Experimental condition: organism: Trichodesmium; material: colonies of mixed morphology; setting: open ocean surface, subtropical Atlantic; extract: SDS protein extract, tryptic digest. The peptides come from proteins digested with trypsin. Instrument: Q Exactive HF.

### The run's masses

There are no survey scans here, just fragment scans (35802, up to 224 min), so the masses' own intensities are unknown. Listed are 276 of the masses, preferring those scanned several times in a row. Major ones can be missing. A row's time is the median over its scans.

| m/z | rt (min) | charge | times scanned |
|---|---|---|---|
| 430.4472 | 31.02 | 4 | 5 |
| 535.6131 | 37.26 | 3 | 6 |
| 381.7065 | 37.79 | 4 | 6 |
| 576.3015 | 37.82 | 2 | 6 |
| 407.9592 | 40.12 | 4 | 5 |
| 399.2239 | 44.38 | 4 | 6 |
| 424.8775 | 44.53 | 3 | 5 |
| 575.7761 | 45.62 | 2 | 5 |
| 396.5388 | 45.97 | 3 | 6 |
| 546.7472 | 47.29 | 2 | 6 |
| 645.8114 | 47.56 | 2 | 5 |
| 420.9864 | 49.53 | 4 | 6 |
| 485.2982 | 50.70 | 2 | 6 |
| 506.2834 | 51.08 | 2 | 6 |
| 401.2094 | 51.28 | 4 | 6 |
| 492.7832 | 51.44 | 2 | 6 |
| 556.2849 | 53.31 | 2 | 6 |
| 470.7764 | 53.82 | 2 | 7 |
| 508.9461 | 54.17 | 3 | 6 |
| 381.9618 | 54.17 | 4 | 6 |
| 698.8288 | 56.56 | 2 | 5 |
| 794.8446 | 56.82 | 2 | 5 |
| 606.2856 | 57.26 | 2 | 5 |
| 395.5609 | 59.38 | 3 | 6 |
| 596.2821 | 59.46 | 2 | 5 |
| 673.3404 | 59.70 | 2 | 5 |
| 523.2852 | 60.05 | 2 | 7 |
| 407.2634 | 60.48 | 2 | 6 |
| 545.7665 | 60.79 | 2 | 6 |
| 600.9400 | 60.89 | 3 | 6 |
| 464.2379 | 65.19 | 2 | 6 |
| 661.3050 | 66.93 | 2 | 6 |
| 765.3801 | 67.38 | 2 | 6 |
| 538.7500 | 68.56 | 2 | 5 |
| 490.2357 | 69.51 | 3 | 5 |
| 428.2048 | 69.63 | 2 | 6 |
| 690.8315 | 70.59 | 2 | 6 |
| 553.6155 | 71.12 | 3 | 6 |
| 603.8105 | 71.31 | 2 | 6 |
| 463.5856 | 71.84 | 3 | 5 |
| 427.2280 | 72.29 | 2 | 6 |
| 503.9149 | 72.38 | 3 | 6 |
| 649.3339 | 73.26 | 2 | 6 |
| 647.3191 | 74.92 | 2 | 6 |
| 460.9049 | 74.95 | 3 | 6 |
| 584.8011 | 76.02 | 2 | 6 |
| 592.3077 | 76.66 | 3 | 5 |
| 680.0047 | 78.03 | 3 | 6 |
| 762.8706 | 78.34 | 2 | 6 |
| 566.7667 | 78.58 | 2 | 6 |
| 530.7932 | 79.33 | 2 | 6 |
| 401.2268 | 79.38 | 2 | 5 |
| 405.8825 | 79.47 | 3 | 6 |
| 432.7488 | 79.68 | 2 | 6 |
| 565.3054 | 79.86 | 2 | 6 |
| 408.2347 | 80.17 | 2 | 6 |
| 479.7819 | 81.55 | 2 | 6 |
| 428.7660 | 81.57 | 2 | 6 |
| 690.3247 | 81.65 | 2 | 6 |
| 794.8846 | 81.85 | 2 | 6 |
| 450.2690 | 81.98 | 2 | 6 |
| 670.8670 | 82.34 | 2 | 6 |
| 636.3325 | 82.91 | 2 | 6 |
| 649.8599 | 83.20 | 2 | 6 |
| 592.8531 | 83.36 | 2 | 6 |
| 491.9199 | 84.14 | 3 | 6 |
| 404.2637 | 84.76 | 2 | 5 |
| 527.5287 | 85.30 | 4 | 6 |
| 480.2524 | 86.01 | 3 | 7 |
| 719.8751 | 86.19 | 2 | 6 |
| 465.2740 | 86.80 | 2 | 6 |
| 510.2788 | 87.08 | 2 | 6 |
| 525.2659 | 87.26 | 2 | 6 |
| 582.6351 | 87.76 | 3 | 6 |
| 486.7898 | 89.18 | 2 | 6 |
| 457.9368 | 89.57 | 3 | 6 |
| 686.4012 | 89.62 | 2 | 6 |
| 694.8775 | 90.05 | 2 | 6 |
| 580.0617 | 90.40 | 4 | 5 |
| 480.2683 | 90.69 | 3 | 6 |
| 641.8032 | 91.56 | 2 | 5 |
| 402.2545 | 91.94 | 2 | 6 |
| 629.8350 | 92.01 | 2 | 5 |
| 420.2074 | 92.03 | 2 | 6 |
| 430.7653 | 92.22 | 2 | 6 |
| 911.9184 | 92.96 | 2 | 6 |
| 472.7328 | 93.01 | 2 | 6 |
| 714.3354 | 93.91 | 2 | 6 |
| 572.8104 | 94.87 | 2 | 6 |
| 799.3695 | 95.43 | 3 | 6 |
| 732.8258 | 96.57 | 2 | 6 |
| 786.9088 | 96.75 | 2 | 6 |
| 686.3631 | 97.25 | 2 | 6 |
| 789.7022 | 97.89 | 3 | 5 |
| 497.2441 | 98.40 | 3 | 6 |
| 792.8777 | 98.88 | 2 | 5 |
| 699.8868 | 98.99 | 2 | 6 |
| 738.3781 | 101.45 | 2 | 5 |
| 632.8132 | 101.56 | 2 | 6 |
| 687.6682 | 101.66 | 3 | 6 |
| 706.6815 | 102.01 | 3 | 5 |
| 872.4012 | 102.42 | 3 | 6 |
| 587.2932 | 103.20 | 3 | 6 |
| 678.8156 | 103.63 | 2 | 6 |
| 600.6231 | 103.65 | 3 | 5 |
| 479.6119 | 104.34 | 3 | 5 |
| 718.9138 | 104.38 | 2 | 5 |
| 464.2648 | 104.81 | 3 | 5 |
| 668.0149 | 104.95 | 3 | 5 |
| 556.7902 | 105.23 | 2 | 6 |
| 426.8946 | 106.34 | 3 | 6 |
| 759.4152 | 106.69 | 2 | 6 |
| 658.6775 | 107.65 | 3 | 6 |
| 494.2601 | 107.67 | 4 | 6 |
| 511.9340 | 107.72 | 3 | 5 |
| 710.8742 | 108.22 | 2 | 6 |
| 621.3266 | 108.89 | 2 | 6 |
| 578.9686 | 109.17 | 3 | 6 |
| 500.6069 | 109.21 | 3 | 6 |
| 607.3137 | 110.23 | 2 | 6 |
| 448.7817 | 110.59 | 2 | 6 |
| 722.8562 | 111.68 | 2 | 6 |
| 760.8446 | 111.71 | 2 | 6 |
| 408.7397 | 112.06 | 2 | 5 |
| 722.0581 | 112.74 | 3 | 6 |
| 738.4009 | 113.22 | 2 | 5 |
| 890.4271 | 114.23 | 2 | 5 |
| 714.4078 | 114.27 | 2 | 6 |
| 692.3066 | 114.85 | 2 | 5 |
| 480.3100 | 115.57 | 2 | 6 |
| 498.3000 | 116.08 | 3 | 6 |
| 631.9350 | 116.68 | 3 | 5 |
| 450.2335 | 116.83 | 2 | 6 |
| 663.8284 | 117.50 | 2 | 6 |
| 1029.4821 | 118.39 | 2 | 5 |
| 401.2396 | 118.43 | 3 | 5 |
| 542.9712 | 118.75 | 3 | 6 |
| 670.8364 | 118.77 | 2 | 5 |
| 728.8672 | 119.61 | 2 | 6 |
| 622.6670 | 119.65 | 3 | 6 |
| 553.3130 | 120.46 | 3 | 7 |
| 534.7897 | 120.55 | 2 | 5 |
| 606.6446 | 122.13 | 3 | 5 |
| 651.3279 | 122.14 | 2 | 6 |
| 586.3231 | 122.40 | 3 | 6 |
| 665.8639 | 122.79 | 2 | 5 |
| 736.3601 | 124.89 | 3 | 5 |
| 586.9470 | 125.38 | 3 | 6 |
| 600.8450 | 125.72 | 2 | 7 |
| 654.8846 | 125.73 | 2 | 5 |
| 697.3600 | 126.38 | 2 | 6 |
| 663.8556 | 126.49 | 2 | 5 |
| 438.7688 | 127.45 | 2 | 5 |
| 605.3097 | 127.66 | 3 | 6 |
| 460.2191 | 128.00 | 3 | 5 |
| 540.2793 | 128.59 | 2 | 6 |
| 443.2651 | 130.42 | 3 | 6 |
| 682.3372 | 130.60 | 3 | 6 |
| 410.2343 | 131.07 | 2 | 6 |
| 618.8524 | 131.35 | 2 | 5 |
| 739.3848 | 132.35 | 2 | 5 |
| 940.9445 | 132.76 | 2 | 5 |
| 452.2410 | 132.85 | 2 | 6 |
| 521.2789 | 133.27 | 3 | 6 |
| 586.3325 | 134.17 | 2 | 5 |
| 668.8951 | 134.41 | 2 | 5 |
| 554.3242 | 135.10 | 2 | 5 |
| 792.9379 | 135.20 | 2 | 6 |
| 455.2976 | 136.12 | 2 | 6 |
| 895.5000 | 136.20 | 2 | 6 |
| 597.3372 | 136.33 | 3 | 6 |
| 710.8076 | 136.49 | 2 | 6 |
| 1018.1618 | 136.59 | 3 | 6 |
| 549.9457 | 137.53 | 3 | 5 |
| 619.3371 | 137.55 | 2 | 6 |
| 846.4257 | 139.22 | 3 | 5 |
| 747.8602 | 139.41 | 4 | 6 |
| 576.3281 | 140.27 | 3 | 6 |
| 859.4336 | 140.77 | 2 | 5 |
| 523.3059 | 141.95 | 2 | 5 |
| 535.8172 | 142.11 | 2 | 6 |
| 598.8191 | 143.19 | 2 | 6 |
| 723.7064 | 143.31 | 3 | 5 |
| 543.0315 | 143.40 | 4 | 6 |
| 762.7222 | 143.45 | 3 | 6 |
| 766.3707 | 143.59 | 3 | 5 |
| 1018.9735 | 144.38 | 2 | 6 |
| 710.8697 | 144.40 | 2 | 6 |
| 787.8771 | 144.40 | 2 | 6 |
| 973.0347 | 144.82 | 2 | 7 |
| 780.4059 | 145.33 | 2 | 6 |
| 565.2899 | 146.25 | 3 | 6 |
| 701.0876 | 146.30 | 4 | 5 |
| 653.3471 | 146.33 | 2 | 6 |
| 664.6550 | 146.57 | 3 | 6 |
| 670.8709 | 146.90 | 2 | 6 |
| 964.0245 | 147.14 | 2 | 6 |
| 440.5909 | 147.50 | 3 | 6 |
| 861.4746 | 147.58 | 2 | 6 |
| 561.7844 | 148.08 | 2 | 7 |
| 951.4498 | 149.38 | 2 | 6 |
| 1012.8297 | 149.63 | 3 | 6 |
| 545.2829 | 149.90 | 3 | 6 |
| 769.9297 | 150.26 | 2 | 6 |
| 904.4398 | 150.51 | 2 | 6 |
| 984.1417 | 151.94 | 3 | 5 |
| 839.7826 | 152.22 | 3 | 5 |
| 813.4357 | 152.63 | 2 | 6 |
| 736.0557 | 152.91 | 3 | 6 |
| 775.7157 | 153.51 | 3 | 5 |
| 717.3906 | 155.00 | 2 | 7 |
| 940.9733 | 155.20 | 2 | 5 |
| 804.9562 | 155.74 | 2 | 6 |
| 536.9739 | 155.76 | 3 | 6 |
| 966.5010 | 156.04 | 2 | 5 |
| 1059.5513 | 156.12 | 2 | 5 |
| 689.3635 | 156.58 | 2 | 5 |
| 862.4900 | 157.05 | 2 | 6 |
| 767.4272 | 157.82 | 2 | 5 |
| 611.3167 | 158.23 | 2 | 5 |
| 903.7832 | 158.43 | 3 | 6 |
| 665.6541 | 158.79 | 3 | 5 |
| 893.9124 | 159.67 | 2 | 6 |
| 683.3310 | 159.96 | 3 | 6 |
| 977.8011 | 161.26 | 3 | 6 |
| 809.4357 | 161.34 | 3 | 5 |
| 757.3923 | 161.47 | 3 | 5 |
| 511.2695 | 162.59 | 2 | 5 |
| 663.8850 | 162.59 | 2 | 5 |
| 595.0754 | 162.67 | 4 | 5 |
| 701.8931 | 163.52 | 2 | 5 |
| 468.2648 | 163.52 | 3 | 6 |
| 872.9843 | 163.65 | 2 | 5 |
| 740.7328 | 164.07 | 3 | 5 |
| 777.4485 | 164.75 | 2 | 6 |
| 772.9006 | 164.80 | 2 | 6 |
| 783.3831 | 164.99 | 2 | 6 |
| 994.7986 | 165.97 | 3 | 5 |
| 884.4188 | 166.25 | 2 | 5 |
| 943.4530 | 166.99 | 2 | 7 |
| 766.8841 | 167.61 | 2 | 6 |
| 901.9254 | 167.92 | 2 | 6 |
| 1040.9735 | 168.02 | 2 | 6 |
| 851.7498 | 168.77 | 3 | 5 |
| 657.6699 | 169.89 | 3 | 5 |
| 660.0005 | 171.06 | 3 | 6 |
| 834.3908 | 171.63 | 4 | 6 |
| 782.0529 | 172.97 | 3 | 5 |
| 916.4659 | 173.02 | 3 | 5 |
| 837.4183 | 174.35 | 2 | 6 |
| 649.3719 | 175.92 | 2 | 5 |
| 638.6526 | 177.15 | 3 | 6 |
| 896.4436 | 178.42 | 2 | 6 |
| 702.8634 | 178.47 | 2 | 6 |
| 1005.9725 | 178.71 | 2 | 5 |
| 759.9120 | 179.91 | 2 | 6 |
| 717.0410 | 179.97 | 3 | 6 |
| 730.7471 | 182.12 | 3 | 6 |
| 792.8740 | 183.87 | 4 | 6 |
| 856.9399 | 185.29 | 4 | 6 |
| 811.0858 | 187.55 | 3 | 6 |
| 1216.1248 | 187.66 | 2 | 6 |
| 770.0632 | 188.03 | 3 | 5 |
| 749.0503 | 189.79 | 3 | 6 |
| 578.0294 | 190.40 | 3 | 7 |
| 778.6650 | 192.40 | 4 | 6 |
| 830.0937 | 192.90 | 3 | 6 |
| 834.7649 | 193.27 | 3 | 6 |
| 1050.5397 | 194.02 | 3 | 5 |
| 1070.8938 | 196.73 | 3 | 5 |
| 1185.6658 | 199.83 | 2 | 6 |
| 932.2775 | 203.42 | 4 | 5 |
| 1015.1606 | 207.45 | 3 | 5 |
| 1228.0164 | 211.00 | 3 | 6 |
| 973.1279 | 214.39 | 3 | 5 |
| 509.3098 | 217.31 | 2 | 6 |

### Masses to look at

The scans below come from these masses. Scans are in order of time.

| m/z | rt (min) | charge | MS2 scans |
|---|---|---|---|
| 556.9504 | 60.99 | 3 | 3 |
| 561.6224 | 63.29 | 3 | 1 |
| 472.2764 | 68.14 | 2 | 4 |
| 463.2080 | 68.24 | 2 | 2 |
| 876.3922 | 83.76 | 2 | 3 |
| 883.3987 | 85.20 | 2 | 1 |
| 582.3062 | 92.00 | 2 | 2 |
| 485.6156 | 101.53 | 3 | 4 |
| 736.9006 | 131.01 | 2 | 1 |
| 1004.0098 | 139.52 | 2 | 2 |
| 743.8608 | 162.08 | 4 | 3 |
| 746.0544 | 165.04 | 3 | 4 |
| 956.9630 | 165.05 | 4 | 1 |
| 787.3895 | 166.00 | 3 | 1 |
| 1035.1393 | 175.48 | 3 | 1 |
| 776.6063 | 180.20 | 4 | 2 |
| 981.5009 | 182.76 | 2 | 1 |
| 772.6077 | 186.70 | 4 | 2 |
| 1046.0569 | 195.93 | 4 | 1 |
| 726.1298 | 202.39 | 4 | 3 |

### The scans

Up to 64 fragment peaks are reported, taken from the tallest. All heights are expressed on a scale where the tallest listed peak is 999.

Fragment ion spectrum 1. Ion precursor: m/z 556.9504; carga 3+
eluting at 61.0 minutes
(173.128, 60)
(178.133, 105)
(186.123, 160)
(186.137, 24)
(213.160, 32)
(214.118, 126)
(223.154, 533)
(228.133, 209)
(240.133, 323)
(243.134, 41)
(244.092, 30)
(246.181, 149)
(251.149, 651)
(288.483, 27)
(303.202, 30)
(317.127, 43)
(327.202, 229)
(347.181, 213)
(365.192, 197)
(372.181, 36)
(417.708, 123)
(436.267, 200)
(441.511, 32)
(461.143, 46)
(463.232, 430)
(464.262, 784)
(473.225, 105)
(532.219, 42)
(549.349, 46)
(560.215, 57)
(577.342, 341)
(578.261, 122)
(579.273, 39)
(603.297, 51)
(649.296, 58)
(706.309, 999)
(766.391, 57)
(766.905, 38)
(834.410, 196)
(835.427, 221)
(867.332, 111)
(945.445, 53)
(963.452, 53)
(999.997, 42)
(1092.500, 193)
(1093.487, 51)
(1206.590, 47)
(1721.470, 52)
What each peak is:
| m/z | ion |
|---|---|
| 246.181 | y2 |
| 303.202 | y3 |
| 463.232 | y4 |
| 578.261 | y5 |
| 649.296 | y6 |
| 706.309 | y7 |
| 834.410 | y8 |
| 417.708 | y8^2 |
| 963.452 | y9 |
| 1092.500 | y10 |
| 603.297 | y11^2 |
| 766.391 | y14^2 |
| 251.149 | b2 |
| 365.192 | b3 |
| 464.262 | b4 |
| 577.342 | b5 |
| 835.427 | b7 |
| 945.445 | y9-H2O |
| 473.225 | y9-H2O^2 |
| 347.181 | b3-H2O |
| 223.154 | a2 |
| 436.267 | a4 |
| 549.349 | a5 |
| 186.123 | int KG |
| 213.160 | int VI |
| 214.118 | int NV |
| 228.133 | int LN |
| 243.134 | int IE |
| 244.092 | int GAD |
| 317.127 | int C(+57.02)GV |
| 327.202 | int LNV |
First choice: HLNVIEEKGADC(+57.02)GVK (confidence 99%)

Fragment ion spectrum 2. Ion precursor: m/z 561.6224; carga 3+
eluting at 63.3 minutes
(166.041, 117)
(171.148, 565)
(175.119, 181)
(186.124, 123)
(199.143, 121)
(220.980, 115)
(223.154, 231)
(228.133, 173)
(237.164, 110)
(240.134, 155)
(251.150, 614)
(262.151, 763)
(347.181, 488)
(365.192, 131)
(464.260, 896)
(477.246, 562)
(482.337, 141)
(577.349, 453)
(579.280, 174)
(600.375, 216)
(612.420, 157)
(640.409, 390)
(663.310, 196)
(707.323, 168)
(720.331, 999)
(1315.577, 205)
Against scan 1, the neutral mass is about 14.02 Da heavier. Recurring here: that scan's b2, b3, b4 and b5. Moved by the same mass: scan 1's y4 to 477.246, y6 to 663.310, y7 to 720.331.
What each peak is:
| m/z | ion |
|---|---|
| 477.246 | y4 |
| 663.310 | y6 |
| 720.331 | y7 |
| 251.150 | b2 |
| 365.192 | b3 |
| 464.260 | b4 |
| 577.349 | b5 |
| 347.181 | b3-H2O |
| 223.154 | a2 |
| 186.124 | int KG |
| 228.133 | int LN |
First choice: HLNVIEEKGADC(+71.04)GVK (confidence 70%)

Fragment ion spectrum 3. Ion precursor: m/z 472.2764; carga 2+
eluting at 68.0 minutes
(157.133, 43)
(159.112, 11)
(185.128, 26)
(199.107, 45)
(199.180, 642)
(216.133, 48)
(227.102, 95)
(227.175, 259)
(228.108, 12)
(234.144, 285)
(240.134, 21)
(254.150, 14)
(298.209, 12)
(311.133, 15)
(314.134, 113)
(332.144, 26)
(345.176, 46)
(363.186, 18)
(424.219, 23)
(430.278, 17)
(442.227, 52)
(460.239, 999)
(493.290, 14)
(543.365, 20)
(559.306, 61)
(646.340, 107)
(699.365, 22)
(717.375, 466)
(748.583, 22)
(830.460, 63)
What each peak is:
| m/z | ion |
|---|---|
| 234.144 | y2 |
| 363.186 | y3 |
| 460.239 | y4 |
| 559.306 | y5 |
| 646.340 | y6 |
| 717.375 | y7 |
| 830.460 | y8 |
| 227.175 | b2 |
| 298.209 | b3 |
| 216.133 | y2-H2O |
| 345.176 | y3-H2O |
| 442.227 | y4-H2O |
| 699.365 | y7-H2O |
| 199.180 | a2 |
| 157.133 | int LA-CO |
| 185.128 | int LA |
| 199.107 | int PE-CO |
| 227.102 | int PE |
| 314.134 | int PES |
First choice: LLASVPESK (confidence 99%)

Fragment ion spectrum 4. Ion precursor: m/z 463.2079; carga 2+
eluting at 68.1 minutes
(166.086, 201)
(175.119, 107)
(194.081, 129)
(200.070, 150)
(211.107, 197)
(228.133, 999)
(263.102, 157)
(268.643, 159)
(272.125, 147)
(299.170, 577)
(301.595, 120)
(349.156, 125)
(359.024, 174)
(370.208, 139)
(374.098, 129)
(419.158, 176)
What each peak is:
| m/z | ion |
|---|---|
| 166.086 | y1 |
| 228.133 | b2 |
| 299.170 | b3 |
| 370.208 | b4 |
| 263.102 | y2-NH3 |
| 211.107 | b2-NH3 |
| 272.125 | int AAE |
| 419.158 | int AAEM(+15.99) |
First choice: VQAAEM(+15.99)NF (confidence 95%)

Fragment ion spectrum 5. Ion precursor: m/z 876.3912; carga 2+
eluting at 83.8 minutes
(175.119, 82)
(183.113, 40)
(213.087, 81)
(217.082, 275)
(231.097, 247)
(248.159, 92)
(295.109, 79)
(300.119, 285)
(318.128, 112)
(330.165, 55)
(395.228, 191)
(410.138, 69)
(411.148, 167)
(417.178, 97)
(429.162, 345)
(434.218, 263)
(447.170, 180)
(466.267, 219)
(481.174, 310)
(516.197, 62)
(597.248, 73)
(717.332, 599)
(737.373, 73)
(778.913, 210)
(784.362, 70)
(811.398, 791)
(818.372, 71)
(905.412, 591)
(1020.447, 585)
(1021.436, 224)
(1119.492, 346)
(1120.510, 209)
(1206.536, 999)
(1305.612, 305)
What each peak is:
| m/z | ion |
|---|---|
| 175.119 | y1 |
| 434.218 | y3 |
| 717.332 | y6 |
| 818.372 | y7 |
| 905.412 | y8 |
| 1020.447 | y9 |
| 1119.492 | y10 |
| 1206.536 | y11 |
| 1305.612 | y12 |
| 217.082 | b2 |
| 318.128 | b3 |
| 447.170 | b4 |
| 300.119 | b3-H2O |
| 429.162 | b4-H2O |
| 213.087 | int ET-H2O |
| 231.097 | int ET |
| 330.165 | int TEV |
First choice: SETEVSVDSTPADC(+57.02)VR (confidence 99%)

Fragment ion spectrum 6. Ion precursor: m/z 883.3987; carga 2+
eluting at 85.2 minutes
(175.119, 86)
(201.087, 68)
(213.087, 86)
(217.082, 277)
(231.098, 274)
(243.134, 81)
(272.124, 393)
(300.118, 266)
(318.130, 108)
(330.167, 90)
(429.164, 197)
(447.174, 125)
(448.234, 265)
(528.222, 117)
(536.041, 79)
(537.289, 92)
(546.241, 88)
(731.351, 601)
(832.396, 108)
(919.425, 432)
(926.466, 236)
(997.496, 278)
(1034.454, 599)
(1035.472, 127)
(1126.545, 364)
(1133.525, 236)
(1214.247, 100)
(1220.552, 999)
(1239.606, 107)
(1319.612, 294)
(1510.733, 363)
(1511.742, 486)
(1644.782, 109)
Against scan 5, the neutral mass is about 14.01 Da heavier. Recurring here: that scan's b2, b3, b4 and y1. Shifted by that mass: scan 5's y3 to 448.234, y6 to 731.351, y7 to 832.396, y8 to 919.425, y9 to 1034.454.
What each peak is:
| m/z | ion |
|---|---|
| 175.119 | y1 |
| 448.234 | y3 |
| 731.351 | y6 |
| 832.396 | y7 |
| 919.425 | y8 |
| 1034.454 | y9 |
| 1133.525 | y10 |
| 1220.552 | y11 |
| 1319.612 | y12 |
| 217.082 | b2 |
| 318.130 | b3 |
| 447.174 | b4 |
| 546.241 | b5 |
| 300.118 | b3-H2O |
| 429.164 | b4-H2O |
| 528.222 | b5-H2O |
| 213.087 | int ET-H2O |
| 231.098 | int ET |
| 330.167 | int TEV |
First choice: SETEVSVDSTPADC(+71.04)VR (confidence 75%)

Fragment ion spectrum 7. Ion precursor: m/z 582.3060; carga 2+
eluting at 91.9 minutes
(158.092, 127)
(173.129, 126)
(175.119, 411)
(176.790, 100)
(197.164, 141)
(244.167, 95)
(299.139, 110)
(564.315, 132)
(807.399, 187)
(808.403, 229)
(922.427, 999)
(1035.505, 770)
What each peak is:
| m/z | ion |
|---|---|
| 175.119 | y1 |
| 564.315 | y4 |
| 807.399 | y6 |
| 922.427 | y7 |
| 1035.505 | y8 |
| 158.092 | y1-NH3 |
First choice: KLDGE(+57.02)LFER (confidence 70%)

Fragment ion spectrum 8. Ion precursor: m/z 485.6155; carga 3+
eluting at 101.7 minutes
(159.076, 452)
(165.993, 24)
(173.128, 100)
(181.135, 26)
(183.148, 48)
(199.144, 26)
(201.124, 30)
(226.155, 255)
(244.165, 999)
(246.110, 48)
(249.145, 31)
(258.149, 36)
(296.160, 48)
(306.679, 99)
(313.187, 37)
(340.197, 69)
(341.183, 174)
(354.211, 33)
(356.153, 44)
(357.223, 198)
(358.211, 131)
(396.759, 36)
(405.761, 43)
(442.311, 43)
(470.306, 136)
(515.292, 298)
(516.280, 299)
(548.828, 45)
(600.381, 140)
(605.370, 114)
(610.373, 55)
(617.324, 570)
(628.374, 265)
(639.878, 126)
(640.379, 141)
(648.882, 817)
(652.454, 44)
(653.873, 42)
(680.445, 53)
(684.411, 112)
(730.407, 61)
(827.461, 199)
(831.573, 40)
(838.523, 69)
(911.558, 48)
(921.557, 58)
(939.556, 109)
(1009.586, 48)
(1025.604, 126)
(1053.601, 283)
What each peak is:
| m/z | ion |
|---|---|
| 244.165 | y2 |
| 358.211 | y3 |
| 516.280 | y5 |
| 617.324 | y6 |
| 730.407 | y7 |
| 827.461 | y8 |
| 605.370 | y11^2 |
| 648.882 | y12^2 |
| 684.411 | y13^2 |
| 159.076 | b2 |
| 246.110 | b3 |
| 515.292 | b5 |
| 258.149 | b5^2 |
| 628.374 | b6 |
| 838.523 | b8 |
| 939.556 | b9 |
| 226.155 | y2-H2O |
| 340.197 | y3-H2O |
| 341.183 | y3-NH3 |
| 639.878 | y12-H2O^2 |
| 640.379 | y12-NH3^2 |
| 249.145 | b5-H2O^2 |
| 610.373 | b6-H2O |
| 354.211 | b7-H2O^2 |
| 921.557 | b9-H2O |
| 600.381 | a6 |
| 357.223 | int SVR(+14.02) |
| 470.306 | int SVR(+14.02)I |
First choice: SASVR(+14.02)IPLTGTNPK (confidence 85%)

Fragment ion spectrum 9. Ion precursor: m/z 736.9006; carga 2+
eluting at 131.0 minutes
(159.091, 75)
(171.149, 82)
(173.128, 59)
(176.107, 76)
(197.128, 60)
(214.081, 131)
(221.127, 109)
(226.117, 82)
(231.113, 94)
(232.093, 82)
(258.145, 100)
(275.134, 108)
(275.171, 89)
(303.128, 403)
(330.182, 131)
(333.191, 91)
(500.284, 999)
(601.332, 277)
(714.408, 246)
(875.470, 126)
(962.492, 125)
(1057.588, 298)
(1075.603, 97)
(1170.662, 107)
What each peak is:
| m/z | ion |
|---|---|
| 275.171 | y2 |
| 500.284 | y4 |
| 601.332 | y5 |
| 714.408 | y6 |
| 1057.588 | y9 |
| 1170.662 | y10 |
| 232.093 | b3 |
| 303.128 | b4 |
| 258.145 | y2-NH3 |
| 214.081 | b3-H2O |
| 275.134 | a4 |
| 226.117 | int PQ |
First choice: SSGAITELLTPQQK (confidence 99%)

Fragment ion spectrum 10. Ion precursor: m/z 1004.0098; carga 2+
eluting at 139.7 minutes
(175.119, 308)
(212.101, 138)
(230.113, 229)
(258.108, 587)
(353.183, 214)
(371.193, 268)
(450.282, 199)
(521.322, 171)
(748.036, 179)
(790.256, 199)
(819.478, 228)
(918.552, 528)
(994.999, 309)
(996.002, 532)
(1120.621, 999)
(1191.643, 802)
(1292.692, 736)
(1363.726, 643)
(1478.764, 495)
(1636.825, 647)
What each peak is:
| m/z | ion |
|---|---|
| 175.119 | y1 |
| 450.282 | y3 |
| 521.322 | y4 |
| 819.478 | y7 |
| 918.552 | y8 |
| 1120.621 | y10 |
| 1191.643 | y11 |
| 1292.692 | y12 |
| 1363.726 | y13 |
| 1478.764 | y14 |
| 1636.825 | y16 |
| 258.108 | b2 |
| 371.193 | b3 |
| 353.183 | b3-H2O |
| 230.113 | a2 |
| 994.999 | precursor-H2O^2 |
First choice: QELGTDATASDVANLAFKR (confidence 99%)

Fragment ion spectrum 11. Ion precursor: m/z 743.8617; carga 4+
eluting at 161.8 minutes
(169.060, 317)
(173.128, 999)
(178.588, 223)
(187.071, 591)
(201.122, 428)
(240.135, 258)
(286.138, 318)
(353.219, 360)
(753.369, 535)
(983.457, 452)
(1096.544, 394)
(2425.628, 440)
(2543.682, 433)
What each peak is:
| m/z | ion |
|---|---|
| 753.369 | y6 |
| 983.457 | y8 |
| 1096.544 | y9 |
| 187.071 | b2 |
| 286.138 | b3 |
| 169.060 | b2-H2O |
| 173.128 | int IS-CO |
| 201.122 | int IS |
First choice: EGVISLEEGKSM(+15.99)QTELEITEGMRFDK (confidence 60%)

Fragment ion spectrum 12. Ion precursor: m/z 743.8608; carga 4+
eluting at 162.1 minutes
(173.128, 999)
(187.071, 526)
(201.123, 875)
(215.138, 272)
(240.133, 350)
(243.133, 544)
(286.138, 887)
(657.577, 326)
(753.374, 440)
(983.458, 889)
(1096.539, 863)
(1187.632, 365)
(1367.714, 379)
What each peak is:
| m/z | ion |
|---|---|
| 753.374 | y6 |
| 983.458 | y8 |
| 1096.539 | y9 |
| 187.071 | b2 |
| 286.138 | b3 |
| 173.128 | int IS-CO |
| 201.123 | int IS |
| 215.138 | int IT |
| 243.133 | int LE |
First choice: EGVISLEEGKSM(+15.99)QTELEITEGMRFDK (confidence 60%)

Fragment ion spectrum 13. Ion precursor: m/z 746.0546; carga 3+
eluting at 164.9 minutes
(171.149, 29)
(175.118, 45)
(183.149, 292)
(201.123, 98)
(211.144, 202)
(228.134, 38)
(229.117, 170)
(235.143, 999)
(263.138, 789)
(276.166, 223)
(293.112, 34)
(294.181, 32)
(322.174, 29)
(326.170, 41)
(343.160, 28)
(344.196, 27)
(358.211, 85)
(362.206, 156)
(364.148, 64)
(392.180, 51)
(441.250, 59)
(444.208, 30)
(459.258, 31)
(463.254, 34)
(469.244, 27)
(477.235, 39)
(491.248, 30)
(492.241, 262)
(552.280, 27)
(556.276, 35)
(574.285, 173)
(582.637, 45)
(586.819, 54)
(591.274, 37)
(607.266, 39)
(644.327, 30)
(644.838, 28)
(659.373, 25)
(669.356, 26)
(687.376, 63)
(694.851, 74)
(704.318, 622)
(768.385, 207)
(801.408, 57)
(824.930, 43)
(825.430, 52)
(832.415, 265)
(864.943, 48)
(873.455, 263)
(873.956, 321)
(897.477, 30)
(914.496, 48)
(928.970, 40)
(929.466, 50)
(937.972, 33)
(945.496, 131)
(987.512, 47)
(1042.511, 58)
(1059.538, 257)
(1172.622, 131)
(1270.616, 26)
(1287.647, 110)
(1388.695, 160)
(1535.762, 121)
What each peak is:
| m/z | ion |
|---|---|
| 175.118 | y1 |
| 945.496 | y8 |
| 1172.622 | y10 |
| 586.819 | y10^2 |
| 864.943 | y15^2 |
| 928.970 | y16^2 |
| 873.956 | b16^2 |
| 929.466 | b17-NH3^2 |
First choice: AHAVQNALEEARTLLEQADR picked at isotope +1 (confidence 70%)

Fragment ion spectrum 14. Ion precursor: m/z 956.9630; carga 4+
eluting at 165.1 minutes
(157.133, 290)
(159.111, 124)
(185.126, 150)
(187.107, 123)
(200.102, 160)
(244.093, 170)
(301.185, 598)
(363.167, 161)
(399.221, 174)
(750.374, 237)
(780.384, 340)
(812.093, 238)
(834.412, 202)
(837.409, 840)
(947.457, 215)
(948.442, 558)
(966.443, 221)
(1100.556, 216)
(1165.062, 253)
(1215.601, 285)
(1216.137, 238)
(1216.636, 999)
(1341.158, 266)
What each peak is: no assignments
First choice: none found

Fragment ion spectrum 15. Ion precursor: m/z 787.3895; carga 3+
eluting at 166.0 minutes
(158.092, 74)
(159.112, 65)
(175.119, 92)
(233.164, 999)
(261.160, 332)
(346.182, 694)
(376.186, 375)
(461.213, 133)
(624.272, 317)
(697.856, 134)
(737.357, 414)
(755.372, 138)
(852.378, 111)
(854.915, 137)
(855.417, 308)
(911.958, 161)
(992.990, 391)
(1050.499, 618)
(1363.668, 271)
What each peak is:
| m/z | ion |
|---|---|
| 175.119 | y1 |
| 346.182 | y3 |
| 461.213 | y4 |
| 624.272 | y5 |
| 737.357 | y6 |
| 852.378 | y7 |
| 697.856 | y12^2 |
| 755.372 | y13^2 |
| 854.915 | y15^2 |
| 992.990 | y17^2 |
| 1050.499 | y18^2 |
| 261.160 | b2 |
| 376.186 | b3 |
| 158.092 | y1-NH3 |
| 233.164 | a2 |
First choice: FLDYLQADRVTSVDLYDNGR (confidence 99%)

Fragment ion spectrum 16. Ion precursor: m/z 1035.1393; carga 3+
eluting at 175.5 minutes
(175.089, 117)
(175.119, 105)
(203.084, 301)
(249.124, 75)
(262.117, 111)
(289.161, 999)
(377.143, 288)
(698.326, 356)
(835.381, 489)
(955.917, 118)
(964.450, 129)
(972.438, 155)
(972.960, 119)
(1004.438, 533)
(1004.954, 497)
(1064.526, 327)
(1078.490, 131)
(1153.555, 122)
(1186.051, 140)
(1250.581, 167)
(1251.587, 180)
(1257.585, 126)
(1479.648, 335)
What each peak is:
| m/z | ion |
|---|---|
| 175.119 | y1 |
| 289.161 | y2 |
| 698.326 | y5 |
| 835.381 | y6 |
| 1064.526 | y8 |
| 1250.581 | y10 |
| 1479.648 | y12 |
| 955.917 | y16^2 |
| 1004.438 | y17^2 |
| 203.084 | b2 |
| 1078.490 | b10-H2O |
| 175.089 | a2 |
| 249.124 | int TF |
| 262.117 | int FN |
| 377.143 | int FND |
| 1251.587 | y10 isotope |
First choice: AMFNDGVLTFPAM(+15.99)NVNDADTKHFFDNR (confidence 90%)

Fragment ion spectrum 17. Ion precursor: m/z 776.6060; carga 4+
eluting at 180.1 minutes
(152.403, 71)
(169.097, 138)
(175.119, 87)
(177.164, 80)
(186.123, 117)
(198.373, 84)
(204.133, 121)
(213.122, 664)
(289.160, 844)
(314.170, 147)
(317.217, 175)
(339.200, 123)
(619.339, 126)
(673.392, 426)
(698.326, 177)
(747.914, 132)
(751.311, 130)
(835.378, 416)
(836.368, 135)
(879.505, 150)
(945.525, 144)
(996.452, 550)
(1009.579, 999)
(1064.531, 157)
Same neutral mass as scan 16, at another charge, but 5 min later. A modification may sit on another residue here, which would move the fragments between the two sites. The peaks in common include scan 16's y1, y2, y5, y6 and y8.
What each peak is:
| m/z | ion |
|---|---|
| 175.119 | y1 |
| 289.160 | y2 |
| 698.326 | y5 |
| 835.378 | y6 |
| 1064.531 | y8 |
| 996.452 | y17^2 |
| 751.311 | b7 |
First choice: AM(+15.99)FNDGVLTFPAMNVNDADTKHFFDNR (confidence 90%)

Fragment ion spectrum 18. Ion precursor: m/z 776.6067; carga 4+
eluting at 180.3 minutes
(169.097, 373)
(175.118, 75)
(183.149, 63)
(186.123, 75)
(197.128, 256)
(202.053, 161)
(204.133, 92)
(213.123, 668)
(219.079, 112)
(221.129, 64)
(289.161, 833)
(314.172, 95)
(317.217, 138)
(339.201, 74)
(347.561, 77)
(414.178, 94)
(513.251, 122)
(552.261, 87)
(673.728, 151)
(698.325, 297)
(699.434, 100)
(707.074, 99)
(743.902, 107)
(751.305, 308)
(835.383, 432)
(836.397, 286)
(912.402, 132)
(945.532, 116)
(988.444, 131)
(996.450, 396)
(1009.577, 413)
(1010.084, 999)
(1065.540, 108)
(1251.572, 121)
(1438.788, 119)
Same neutral mass as scan 16, at another charge, but 5 min later. A modification may sit on another residue here, which would move the fragments between the two sites. The peaks in common include scan 16's y1, y2, y5 and y6.
What each peak is:
| m/z | ion |
|---|---|
| 175.118 | y1 |
| 289.161 | y2 |
| 698.325 | y5 |
| 835.383 | y6 |
| 912.402 | y15^2 |
| 996.450 | y17^2 |
| 219.079 | b2 |
| 751.305 | b7 |
| 414.178 | int PAMN |
| 513.251 | int PAMNV |
First choice: AM(+15.99)FNDGVLTFPAMNVNDADTKHFFDNR (confidence 90%)

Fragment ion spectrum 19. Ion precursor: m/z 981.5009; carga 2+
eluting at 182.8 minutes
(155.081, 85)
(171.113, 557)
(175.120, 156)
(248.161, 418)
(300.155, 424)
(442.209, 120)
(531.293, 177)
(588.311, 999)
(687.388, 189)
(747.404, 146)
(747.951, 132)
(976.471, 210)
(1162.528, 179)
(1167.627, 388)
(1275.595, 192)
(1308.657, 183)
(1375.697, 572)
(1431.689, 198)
What each peak is:
| m/z | ion |
|---|---|
| 248.161 | y2 |
| 531.293 | y4 |
| 588.311 | y5 |
| 687.388 | y6 |
| 1167.627 | y10 |
| 1375.697 | y12 |
| 171.113 | b2 |
| 300.155 | b3 |
| 1162.528 | b11 |
| 1275.595 | b12 |
| 1431.689 | b14 |
| 155.081 | int GP |
| 442.209 | int GPWT |
First choice: GLEVGMAHGYFIVGPWTK (confidence 99%)

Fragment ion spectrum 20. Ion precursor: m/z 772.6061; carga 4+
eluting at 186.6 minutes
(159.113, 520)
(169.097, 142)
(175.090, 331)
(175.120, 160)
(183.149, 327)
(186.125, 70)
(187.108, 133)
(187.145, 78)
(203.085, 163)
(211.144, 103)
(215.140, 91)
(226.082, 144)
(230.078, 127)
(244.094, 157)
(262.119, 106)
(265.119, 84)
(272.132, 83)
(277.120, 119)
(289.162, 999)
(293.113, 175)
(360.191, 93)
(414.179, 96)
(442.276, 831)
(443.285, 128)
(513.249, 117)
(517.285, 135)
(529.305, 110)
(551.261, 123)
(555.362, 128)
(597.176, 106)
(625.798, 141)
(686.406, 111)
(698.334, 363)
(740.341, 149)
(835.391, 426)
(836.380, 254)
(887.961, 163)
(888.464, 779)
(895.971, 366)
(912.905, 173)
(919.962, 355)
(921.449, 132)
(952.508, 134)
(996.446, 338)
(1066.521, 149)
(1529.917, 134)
Relative to scan 17, the neutral mass is about 16.00 Da lighter. Recurring here: that scan's y1, y2, y5, y6 and y17^2.
What each peak is:
| m/z | ion |
|---|---|
| 175.120 | y1 |
| 289.162 | y2 |
| 551.261 | y4 |
| 698.334 | y5 |
| 835.391 | y6 |
| 625.798 | y10^2 |
| 740.341 | y12^2 |
| 996.446 | y17^2 |
| 203.085 | b2 |
| 272.132 | y2-NH3 |
| 175.090 | a2 |
| 513.249 | int PAMNV |
First choice: AMFNDGVLTFPAMNVNDADTKHFFDNR (confidence 90%)

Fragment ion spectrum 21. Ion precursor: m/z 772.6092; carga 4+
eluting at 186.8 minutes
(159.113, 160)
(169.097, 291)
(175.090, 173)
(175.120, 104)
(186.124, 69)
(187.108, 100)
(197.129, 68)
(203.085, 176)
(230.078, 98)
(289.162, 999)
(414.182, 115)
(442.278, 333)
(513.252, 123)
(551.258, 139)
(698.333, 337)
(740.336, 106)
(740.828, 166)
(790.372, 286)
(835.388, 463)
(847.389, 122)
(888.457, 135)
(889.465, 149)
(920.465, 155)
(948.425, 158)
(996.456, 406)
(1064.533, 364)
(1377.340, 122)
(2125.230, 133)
The same precursor as scan 20 and at about the same time. Recurring here: that scan's b2, y1, y2, y4, y5, y6, y12^2 and y17^2.
What each peak is:
| m/z | ion |
|---|---|
| 175.120 | y1 |
| 289.162 | y2 |
| 551.258 | y4 |
| 698.333 | y5 |
| 835.388 | y6 |
| 1064.533 | y8 |
| 740.336 | y12^2 |
| 996.456 | y17^2 |
| 203.085 | b2 |
| 175.090 | a2 |
| 169.097 | int PA |
| 230.078 | int ND |
| 414.182 | int PAMN |
| 513.252 | int PAMNV |
First choice: AMFNDGVLTFPAMNVNDADTKHFFDNR (confidence 90%)

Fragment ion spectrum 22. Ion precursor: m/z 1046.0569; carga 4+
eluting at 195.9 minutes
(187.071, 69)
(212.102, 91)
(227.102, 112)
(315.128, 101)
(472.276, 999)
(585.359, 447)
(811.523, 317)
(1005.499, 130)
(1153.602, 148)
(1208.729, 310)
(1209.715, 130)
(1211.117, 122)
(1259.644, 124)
What each peak is:
| m/z | ion |
|---|---|
| 472.276 | y4 |
| 585.359 | y5 |
| 811.523 | y7 |
| 1208.729 | y11 |
| 1153.602 | y21^2 |
| 187.071 | b2 |
| 315.128 | b3 |
| 1005.499 | b9 |
| 212.102 | int NP |
| 227.102 | int PE |
First choice: GEQVPHPFIGIQMITLNPEIAKENNSDPNSVLILPEVK (confidence 60%)

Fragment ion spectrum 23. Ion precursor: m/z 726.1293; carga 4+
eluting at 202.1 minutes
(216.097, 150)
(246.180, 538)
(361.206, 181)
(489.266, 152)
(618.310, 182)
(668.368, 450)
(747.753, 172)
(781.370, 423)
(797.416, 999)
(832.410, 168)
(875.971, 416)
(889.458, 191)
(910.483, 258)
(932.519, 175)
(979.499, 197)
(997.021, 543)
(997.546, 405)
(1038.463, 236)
What each peak is:
| m/z | ion |
|---|---|
| 246.180 | y2 |
| 361.206 | y3 |
| 489.266 | y4 |
| 618.310 | y5 |
| 781.370 | y6 |
| 1038.463 | y8 |
| 832.410 | y13^2 |
| 668.368 | b6 |
| 797.416 | b7 |
| 910.483 | b8 |
| 997.546 | b9 |
| 875.971 | b15^2 |
| 932.519 | b16^2 |
| 997.021 | b17^2 |
| 979.499 | b9-H2O |
| 216.097 | int SQ |
First choice: VSIRPDEISQIIRDQIEQYEQDVK (confidence 99%)

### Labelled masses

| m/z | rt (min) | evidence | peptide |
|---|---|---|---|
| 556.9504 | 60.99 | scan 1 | HLNVIEEKGADC(+57.02)GVK |
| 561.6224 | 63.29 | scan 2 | HLNVIEEKGADC(+71.04)GVK (uncertain) |
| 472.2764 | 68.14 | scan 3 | LLASVPESK |
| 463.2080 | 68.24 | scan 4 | VQAAEM(+15.99)NF |
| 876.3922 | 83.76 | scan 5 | SETEVSVDSTPADC(+57.02)VR |
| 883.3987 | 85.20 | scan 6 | SETEVSVDSTPADC(+71.04)VR (uncertain) |
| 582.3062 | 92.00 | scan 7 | KLDGE(+57.02)LFER (uncertain) |
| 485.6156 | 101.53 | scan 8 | SASVR(+14.02)IPLTGTNPK |
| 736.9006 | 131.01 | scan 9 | SSGAITELLTPQQK |
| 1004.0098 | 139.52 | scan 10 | QELGTDATASDVANLAFKR |
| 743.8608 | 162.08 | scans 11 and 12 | EGVISLEEGKSM(+15.99)QTELEITEGMRFDK (uncertain) |
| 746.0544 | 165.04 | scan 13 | AHAVQNALEEARTLLEQADR picked at isotope +1 (uncertain) |
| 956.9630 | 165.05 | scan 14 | not assigned |
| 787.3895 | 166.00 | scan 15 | FLDYLQADRVTSVDLYDNGR |
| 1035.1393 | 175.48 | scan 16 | AMFNDGVLTFPAM(+15.99)NVNDADTKHFFDNR |
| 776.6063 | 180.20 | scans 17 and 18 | AM(+15.99)FNDGVLTFPAMNVNDADTKHFFDNR |
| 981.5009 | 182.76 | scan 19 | GLEVGMAHGYFIVGPWTK |
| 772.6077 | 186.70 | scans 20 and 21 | AMFNDGVLTFPAMNVNDADTKHFFDNR |
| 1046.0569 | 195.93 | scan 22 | GEQVPHPFIGIQMITLNPEIAKENNSDPNSVLILPEVK (uncertain) |
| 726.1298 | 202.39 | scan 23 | VSIRPDEISQIIRDQIEQYEQDVK |